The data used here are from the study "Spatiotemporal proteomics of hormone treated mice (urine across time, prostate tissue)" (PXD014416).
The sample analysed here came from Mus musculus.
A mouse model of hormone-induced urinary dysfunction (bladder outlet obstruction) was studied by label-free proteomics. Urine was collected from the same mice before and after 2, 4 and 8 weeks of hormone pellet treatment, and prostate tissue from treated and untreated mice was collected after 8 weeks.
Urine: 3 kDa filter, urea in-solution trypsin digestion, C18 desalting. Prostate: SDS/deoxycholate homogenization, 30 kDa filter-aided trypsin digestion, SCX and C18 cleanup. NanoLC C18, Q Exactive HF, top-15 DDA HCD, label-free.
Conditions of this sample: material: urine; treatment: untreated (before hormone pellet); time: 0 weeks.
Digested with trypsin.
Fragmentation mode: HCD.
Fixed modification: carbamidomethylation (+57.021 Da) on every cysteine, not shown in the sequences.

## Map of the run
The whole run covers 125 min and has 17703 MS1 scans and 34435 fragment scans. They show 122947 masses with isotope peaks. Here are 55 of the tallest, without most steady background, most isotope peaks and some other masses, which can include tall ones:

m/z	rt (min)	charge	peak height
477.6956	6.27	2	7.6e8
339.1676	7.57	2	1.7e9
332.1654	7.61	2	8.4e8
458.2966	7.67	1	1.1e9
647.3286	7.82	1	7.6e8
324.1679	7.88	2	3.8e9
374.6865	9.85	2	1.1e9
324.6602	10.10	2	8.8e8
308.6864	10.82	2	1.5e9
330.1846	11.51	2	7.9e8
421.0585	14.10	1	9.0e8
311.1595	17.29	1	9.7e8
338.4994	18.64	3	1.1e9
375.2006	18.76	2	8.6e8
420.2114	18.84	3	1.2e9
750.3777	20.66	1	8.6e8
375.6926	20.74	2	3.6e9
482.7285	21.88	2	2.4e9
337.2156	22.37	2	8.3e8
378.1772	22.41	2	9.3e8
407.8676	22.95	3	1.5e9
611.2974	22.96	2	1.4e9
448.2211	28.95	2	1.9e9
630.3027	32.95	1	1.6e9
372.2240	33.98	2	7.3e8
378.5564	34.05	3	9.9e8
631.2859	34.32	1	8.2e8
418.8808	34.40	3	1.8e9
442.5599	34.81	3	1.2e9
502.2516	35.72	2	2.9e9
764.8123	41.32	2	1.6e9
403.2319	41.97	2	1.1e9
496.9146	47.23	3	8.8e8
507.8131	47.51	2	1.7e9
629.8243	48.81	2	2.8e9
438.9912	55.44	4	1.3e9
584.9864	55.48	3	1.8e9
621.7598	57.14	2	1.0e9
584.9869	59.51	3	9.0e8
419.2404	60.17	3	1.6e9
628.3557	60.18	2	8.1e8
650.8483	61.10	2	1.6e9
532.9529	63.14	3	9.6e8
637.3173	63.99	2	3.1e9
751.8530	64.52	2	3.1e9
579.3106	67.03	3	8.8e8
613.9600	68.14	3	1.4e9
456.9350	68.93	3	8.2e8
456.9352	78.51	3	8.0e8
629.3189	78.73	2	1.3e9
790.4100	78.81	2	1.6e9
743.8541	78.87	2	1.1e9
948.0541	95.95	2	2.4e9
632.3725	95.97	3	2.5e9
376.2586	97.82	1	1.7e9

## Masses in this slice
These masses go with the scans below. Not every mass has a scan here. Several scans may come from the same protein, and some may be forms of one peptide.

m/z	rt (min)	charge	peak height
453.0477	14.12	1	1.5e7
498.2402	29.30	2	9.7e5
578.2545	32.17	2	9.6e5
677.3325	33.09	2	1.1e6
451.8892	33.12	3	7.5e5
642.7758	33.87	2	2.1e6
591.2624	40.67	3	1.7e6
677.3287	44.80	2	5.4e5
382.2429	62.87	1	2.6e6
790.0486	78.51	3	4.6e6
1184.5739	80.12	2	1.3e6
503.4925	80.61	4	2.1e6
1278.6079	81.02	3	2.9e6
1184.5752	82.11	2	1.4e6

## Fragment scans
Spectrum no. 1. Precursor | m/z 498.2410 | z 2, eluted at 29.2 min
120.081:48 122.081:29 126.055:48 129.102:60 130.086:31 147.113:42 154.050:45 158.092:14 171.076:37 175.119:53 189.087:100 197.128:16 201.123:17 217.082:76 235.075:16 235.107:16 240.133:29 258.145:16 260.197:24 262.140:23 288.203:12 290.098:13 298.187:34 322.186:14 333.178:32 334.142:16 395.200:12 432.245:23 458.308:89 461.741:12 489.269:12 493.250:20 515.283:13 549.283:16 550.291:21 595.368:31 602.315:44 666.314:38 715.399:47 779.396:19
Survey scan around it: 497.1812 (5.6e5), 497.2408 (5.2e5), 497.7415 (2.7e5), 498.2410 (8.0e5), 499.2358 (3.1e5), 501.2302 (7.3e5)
Best candidate: SELSM(+15.99)VADK - very strong
Protein: Major urinary protein 11 (Mup11, P04938) (or a close relative)
Fragment annotation: a2+ at 189.09; b2+ at 217.08; y1-H2O+ at 129.10; y7-CH4SO+ at 715.40; y6-CH4SO+ at 602.32; y1+ at 147.11; y6+ at 666.31; y3+ at 333.18; y1-NH3+ at 130.09; y4+ at 432.25; y2+ at 262.14; y7+ at 779.40; internal SM(+15.99)V at 334.14; y5-CH4SO+ at 515.28

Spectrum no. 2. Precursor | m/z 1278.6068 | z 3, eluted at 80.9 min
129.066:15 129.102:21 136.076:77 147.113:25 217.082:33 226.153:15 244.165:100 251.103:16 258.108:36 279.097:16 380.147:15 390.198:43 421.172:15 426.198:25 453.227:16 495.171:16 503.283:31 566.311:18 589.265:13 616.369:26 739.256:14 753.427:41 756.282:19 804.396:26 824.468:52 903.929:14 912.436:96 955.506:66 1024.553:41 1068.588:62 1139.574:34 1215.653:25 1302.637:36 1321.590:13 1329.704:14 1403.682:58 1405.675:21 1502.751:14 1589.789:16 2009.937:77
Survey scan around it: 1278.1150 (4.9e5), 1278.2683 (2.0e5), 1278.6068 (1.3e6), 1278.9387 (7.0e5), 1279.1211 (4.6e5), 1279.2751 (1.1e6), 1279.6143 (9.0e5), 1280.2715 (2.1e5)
Best candidate: AGEYSVTYDGFNTFTIP(+15.99)KTDYDNFLMAHLINEK with an M+3 precursor - strong
Protein: Major urinary protein 11 (Mup11, P04938) (or a close relative)
Fragment annotation: y15++ at 912.44; imm. Y at 136.08; y8+ at 955.51; y9+ at 1068.59; y7+ at 824.47; y3+ at 390.20; y6+ at 753.43; b3+ at 258.11; internal TD at 217.08; y4+ at 503.28; y5+ at 616.37; y13++ at 804.40; y10+ at 1215.65; y1+ at 147.11; y1-H2O+ at 129.10; internal LMAH at 453.23; y13-H2O+ at 1589.79; internal YS at 251.10; internal YD at 279.10; internal TDYD at 495.17; b2+ at 129.07; b4+ at 421.17; internal EYS at 380.15; y15-NH3++ at 903.93; y11+ at 1329.70; b6-H2O+ at 589.27

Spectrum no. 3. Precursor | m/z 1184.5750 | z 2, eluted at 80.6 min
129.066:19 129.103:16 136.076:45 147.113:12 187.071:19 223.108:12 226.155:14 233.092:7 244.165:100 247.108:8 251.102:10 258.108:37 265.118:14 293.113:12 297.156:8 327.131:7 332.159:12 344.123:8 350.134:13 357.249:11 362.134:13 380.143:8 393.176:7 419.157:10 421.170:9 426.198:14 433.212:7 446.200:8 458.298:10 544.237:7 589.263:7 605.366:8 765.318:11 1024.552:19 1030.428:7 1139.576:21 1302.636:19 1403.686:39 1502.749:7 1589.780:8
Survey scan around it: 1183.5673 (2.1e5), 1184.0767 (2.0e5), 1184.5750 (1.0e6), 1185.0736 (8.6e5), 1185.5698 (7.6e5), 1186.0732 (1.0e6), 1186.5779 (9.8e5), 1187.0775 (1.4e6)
Best candidate: TEKAGEYSVTYDGFNTFTIPK - very strong
Protein: Major urinary protein 11 (Mup11, P04938) (or a close relative)
Fragment annotation: y2+ at 244.17; imm. Y at 136.08; y12+ at 1403.69; internal AGE at 258.11; y10+ at 1139.58; internal GE at 187.07; y11+ at 1302.64; y9+ at 1024.55; internal AG at 129.07; y1-H2O+ at 129.10; internal TY at 265.12; y2-H2O+ at 226.16; internal EYS-H2O at 362.13; internal GEY at 350.13; internal EY at 293.11; y1+ at 147.11; internal YS-CO at 223.11; y3+ at 357.25; internal YS at 251.10; y4+ at 458.30; internal AGEY at 421.17; internal EYS at 380.14; y5+ at 605.37; internal TY-H2O at 247.11; y14+ at 1589.78; y13+ at 1502.75; internal YS-H2O at 233.09

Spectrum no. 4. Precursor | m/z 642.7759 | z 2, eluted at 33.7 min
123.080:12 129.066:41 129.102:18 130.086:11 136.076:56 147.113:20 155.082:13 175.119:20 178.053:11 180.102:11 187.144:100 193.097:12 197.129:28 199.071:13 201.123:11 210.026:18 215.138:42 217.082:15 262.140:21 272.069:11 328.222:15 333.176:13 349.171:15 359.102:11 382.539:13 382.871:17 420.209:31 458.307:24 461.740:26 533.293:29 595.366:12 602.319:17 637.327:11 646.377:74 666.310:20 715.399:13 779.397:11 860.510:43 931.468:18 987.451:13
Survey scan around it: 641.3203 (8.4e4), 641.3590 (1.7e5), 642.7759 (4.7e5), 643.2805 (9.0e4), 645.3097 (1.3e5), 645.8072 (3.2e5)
Compared with scan 1, the neutral mass is about 289.07 Da heavier. Recurring here: that scan's y1+, y2+, y3+, y6+ and y7+.
Best candidate: ECSELSM(+15.99)VADK - strong
Protein: Major urinary protein 11 (Mup11, P04938) (or a close relative)
Fragment annotation: y2+ at 262.14; y1+ at 147.11; y6+ at 666.31; y9-CH4SO+ at 931.47; y1-H2O+ at 129.10; y3+ at 333.18; y7-CH4SO+ at 715.40; b2-H2O+ at 272.07; y7+ at 779.40; b3-H2O+ at 359.10; y1-NH3+ at 130.09

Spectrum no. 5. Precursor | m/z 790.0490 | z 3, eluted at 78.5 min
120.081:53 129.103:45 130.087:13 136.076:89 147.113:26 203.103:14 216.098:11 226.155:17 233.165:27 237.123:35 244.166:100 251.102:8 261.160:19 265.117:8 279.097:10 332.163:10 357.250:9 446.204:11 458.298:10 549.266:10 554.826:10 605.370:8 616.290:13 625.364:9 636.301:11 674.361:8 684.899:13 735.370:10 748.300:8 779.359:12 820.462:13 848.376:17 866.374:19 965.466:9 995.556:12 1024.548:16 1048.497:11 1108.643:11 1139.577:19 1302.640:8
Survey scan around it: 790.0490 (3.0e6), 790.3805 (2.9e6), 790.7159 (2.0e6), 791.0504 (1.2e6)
Same neutral mass as scan 3, at another charge, but 2 min earlier. Shared peaks include scan 3's y1+, y2+, y3+, y4+, y5+, y9+, y10+ and y11+.
Best candidate: TEKAGEYSVTYDGFNTFTIPK - very strong
Protein: Major urinary protein 11 (Mup11, P04938) (or a close relative)
Fragment annotation: y2+ at 244.17; imm. Y at 136.08; imm. F at 120.08; y1-H2O+ at 129.10; internal TY-CO at 237.12; y1+ at 147.11; y10+ at 1139.58; y2-H2O+ at 226.16; b8-H2O+ at 848.38; y9+ at 1024.55; a2+ at 203.10; y1-NH3+ at 130.09; y7+ at 820.46; b6+ at 616.29; b7+ at 779.36; internal NT at 216.10; b10-H2O+ at 1048.50; y4+ at 458.30; internal YD at 279.10; y3+ at 357.25; b9+ at 965.47; y11+ at 1302.64; internal YS at 251.10; y5+ at 605.37; internal TY at 265.12

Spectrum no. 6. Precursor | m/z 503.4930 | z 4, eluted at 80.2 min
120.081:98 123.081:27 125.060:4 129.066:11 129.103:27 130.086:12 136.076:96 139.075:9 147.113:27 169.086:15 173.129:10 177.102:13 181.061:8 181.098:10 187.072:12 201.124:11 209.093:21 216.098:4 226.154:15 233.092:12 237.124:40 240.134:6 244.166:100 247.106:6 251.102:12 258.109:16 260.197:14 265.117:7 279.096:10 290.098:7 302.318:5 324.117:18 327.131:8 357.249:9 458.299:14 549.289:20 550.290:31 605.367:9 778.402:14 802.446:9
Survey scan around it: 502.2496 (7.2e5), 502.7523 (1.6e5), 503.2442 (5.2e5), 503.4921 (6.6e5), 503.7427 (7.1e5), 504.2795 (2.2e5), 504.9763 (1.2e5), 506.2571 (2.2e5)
Best candidate: AGEYSVTYDGFNTFTIPK with an M+1 precursor - strong
Protein: Major urinary protein 11 (Mup11, P04938) (or a close relative)
Fragment annotation: y2+ at 244.17; imm. F at 120.08; imm. Y at 136.08; internal TY-CO at 237.12; y1-H2O+ at 129.10; y1+ at 147.11; b3+ at 258.11; y2-H2O+ at 226.15; y4+ at 458.30; internal YS at 251.10; internal YS-H2O at 233.09; internal GE at 187.07; y1-NH3+ at 130.09; internal VT at 201.12; b2+ at 129.07; internal VT-CO at 173.13; internal YD at 279.10; y3+ at 357.25; y5+ at 605.37; y7-H2O+ at 802.45; internal TY at 265.12; internal TY-H2O at 247.11; internal NT at 216.10

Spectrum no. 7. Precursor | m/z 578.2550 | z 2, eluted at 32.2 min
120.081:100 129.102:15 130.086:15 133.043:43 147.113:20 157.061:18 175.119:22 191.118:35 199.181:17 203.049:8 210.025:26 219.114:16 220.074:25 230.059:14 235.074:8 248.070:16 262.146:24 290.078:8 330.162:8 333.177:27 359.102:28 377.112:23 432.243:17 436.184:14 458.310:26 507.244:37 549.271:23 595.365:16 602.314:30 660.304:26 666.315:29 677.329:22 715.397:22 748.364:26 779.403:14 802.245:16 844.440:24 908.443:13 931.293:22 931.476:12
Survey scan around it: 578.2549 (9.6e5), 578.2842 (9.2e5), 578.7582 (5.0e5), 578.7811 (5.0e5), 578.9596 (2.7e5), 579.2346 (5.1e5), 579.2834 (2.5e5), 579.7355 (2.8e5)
Compared with scan 4, this peptide measures about 129.04 Da lighter. The peaks in common include that scan's y1+, y3+, y6+ and y7+.
Best candidate: CSELSM(+15.99)VADK - very strong
Protein: Major urinary protein 11 (Mup11, P04938) (or a close relative)
Fragment annotation: a1+ at 133.04; y6-CH4SO+ at 602.31; y6+ at 666.32; b3-H2O+ at 359.10; y3+ at 333.18; a2+ at 220.07; y8-CH4SO+ at 844.44; b3+ at 377.11; y7-CH4SO+ at 715.40; y1+ at 147.11; y4+ at 432.24; b2+ at 248.07; y1-H2O+ at 129.10; y1-NH3+ at 130.09; b2-H2O+ at 230.06; y7+ at 779.40; y8+ at 908.44; y9-CH4SO+ at 931.48

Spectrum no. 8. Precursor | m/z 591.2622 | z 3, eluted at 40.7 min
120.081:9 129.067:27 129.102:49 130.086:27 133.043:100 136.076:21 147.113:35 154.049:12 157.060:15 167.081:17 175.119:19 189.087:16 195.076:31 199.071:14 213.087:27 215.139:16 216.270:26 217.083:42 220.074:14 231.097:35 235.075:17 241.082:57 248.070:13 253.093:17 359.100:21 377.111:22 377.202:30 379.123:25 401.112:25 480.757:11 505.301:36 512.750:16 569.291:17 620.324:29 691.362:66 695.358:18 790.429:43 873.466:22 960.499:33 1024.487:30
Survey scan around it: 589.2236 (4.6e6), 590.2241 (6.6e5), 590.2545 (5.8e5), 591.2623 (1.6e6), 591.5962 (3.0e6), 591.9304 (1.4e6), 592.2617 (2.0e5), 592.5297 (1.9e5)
Best candidate: EECSELSM(+15.99)VADKTEK - very strong
Protein: Major urinary protein 11 (Mup11, P04938) (or a close relative)
Fragment annotation: imm. C(cam) at 133.04; y6+ at 691.36; b2-H2O+ at 241.08; y1-H2O+ at 129.10; y7+ at 790.43; internal SE at 217.08; y4+ at 505.30; a2+ at 231.10; y1+ at 147.11; y9-CH4SO+ at 960.50; y3+ at 377.20; y9+ at 1024.49; y5+ at 620.32; y1-NH3+ at 130.09; b3-H2O+ at 401.11; internal ECS at 377.11; y8-CH4SO+ at 873.47; internal ECS-H2O at 359.10; y10++ at 569.29; internal SM(+15.99) at 235.08; internal SE-CO at 189.09; y9++ at 512.75; internal CS-CO at 220.07; internal SE-H2O at 199.07; internal CS at 248.07

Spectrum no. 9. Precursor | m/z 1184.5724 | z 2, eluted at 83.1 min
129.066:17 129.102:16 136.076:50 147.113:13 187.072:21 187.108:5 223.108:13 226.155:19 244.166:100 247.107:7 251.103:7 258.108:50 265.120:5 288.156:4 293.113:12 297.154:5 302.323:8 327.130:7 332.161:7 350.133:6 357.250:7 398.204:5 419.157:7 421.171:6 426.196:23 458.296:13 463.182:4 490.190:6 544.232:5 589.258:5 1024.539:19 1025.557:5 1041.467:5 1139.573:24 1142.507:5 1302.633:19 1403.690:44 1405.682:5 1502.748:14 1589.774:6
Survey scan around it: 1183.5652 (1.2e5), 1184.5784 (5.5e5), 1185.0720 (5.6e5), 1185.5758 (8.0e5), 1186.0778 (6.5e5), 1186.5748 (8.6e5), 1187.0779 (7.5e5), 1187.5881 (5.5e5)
The same neutral mass as scan 5, in a different charge state, but 5 min later. The peaks in common include scan 5's y1+, y2+, y3+, y4+, y9+, y10+ and y11+.
Best candidate: TEKAGEYSVTYDGFNTFTIPK - very strong
Protein: Major urinary protein 11 (Mup11, P04938) (or a close relative)
Fragment annotation: y2+ at 244.17; internal AGE at 258.11; imm. Y at 136.08; y12+ at 1403.69; y10+ at 1139.57; internal GE at 187.07; y2-H2O+ at 226.16; y9+ at 1024.54; y11+ at 1302.63; internal AG at 129.07; y1-H2O+ at 129.10; y13+ at 1502.75; internal YS-CO at 223.11; y4+ at 458.30; y1+ at 147.11; internal EY at 293.11; internal TY-H2O at 247.11; y3+ at 357.25; internal YS at 251.10; internal GEY at 350.13; internal AGEY at 421.17; y14+ at 1589.77; internal TY at 265.12; internal SV at 187.11; internal SVT at 288.16

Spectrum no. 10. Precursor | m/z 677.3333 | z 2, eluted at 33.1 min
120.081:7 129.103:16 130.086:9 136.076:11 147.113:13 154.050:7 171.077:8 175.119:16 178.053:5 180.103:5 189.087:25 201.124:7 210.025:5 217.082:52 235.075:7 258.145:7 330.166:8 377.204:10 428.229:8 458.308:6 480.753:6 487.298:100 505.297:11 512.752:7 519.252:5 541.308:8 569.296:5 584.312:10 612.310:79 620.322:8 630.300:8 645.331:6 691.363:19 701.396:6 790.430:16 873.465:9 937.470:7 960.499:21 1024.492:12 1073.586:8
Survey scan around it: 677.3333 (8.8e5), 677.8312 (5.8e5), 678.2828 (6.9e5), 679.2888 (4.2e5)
Relative to scan 1, this peptide measures about 358.18 Da heavier. Shared peaks include scan 1's b2+ and y1+. Moved by the same mass: that scan's y2+ to 620.32 (y5+ here), y3+ to 691.36 (y6+ here), y4+ to 790.43 (y7+ here), y6+ to 1024.49 (y9+ here).
Best candidate: SELSM(+15.99)VADKTEK - very strong
Protein: Major urinary protein 11 (Mup11, P04938) (or a close relative)
Fragment annotation: b2+ at 217.08; a2+ at 189.09; y9-CH4SO+ at 960.50; y6+ at 691.36; y7+ at 790.43; y1-H2O+ at 129.10; y1+ at 147.11; y9+ at 1024.49; y4+ at 505.30; y3+ at 377.20; y8-CH4SO+ at 873.47; y1-NH3+ at 130.09; y5+ at 620.32; y10-CH4SO+ at 1073.59; b3+ at 330.17; y2-H2O+ at 258.15; y8+ at 937.47; y9++ at 512.75; y9-CH4SO++ at 480.75; precursor-CH4SO++ at 645.33; y10++ at 569.30

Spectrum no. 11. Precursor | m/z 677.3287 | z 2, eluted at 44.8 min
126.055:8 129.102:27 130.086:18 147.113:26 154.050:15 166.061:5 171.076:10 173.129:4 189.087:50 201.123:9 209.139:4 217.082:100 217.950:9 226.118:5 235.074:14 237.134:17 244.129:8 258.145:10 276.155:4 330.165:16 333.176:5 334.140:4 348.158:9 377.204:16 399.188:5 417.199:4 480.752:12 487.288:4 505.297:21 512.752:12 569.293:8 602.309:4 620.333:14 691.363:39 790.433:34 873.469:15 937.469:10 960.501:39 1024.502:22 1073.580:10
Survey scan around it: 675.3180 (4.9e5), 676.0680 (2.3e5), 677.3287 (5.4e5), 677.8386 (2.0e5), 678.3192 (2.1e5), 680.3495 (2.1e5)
The same precursor as scan 10, but 12 min later. Recurring here: scan 10's y4+, y5+, y6+, y7+, y8+, y9+, y9++ and y10++.
Best candidate: SELSM(+15.99)VADKTEK - very strong
Protein: Major urinary protein 11 (Mup11, P04938) (or a close relative)
Fragment annotation: b2+ at 217.08; a2+ at 189.09; y6+ at 691.36; y9-CH4SO+ at 960.50; y7+ at 790.43; y1-H2O+ at 129.10; y1+ at 147.11; y9+ at 1024.50; y4+ at 505.30; y1-NH3+ at 130.09; y3+ at 377.20; b3+ at 330.17; y8-CH4SO+ at 873.47; y5+ at 620.33; internal SM(+15.99) at 235.07; y9++ at 512.75; y9-CH4SO++ at 480.75; y8+ at 937.47; y10-CH4SO+ at 1073.58; y2-H2O+ at 258.15; internal LS at 201.12; internal LSM(+15.99) at 348.16; y10++ at 569.29; internal DK at 244.13; b4-H2O+ at 399.19; y4-H2O+ at 487.29; y2+ at 276.16; internal LS-CO at 173.13; y5-H2O+ at 602.31; b4+ at 417.20

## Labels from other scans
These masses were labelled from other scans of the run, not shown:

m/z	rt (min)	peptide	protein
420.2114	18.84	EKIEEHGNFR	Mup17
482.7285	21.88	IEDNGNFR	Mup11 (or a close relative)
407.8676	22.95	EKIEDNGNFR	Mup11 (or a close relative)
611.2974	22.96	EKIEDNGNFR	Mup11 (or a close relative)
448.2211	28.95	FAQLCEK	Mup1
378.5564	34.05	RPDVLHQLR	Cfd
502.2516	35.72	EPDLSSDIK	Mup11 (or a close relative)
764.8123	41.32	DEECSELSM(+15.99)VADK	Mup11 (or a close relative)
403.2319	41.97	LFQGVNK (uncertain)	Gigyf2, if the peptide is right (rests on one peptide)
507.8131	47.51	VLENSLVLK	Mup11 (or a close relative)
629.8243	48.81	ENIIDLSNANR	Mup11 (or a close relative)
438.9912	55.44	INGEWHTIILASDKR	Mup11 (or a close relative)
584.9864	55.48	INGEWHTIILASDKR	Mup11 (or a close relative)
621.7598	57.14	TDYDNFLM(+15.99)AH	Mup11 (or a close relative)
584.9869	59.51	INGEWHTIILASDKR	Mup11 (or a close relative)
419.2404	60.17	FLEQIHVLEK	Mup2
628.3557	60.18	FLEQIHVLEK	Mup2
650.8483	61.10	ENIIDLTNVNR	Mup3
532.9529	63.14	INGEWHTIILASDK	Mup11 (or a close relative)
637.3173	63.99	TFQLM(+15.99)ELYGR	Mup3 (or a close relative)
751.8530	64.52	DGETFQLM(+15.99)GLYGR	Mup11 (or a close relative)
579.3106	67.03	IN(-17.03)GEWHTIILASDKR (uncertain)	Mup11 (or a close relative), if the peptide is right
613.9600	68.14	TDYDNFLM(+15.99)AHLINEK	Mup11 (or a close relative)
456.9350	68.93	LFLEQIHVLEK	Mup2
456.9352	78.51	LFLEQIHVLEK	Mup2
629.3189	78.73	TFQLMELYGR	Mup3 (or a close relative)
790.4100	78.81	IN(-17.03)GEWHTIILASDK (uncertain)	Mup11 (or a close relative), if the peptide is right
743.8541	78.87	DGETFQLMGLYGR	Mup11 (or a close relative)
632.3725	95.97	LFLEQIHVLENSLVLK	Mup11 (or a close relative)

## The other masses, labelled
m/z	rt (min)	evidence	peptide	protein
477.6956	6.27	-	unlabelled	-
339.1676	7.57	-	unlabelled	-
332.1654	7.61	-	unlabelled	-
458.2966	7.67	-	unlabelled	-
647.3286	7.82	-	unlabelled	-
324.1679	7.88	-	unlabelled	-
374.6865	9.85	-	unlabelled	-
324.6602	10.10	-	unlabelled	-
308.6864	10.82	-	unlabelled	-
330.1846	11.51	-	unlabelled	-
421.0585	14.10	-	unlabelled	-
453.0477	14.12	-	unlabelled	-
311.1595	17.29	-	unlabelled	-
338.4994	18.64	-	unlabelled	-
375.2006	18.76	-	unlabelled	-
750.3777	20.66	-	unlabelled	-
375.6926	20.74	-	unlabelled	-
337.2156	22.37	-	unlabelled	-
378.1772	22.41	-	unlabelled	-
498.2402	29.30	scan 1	SELSM(+15.99)VADK	Mup11 (or a close relative)
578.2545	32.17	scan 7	CSELSM(+15.99)VADK	Mup11 (or a close relative)
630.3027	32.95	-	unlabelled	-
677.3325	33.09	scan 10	SELSM(+15.99)VADKTEK	Mup11 (or a close relative)
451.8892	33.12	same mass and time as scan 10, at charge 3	SELSM(+15.99)VADKTEK	Mup11 (or a close relative)
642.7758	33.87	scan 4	ECSELSM(+15.99)VADK	Mup11 (or a close relative)
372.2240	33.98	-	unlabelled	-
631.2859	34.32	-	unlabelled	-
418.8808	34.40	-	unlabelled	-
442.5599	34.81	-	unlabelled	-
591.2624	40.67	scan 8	EECSELSM(+15.99)VADKTEK	Mup11 (or a close relative)
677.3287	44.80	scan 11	SELSM(+15.99)VADKTEK	Mup11 (or a close relative)
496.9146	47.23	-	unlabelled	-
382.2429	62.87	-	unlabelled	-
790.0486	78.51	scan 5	TEKAGEYSVTYDGFNTFTIPK	Mup11 (or a close relative)
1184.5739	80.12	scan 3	TEKAGEYSVTYDGFNTFTIPK	Mup11 (or a close relative)
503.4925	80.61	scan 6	AGEYSVTYDGFNTFTIPK with an M+1 precursor	Mup11 (or a close relative)
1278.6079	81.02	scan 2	AGEYSVTYDGFNTFTIP(+15.99)KTDYDNFLMAHLINEK with an M+3 precursor	Mup11 (or a close relative)
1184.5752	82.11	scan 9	TEKAGEYSVTYDGFNTFTIPK	Mup11 (or a close relative)
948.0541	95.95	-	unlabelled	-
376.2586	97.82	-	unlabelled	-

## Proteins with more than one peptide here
- Scans 1, 2, 3, 4, 5, 6, 7, 8, 9, 10 and 11: 8 peptides of Major urinary protein 11 (Mup11, P04938). These scans cover residues 81-128 of its 181 residues. Each could also come from a close relative.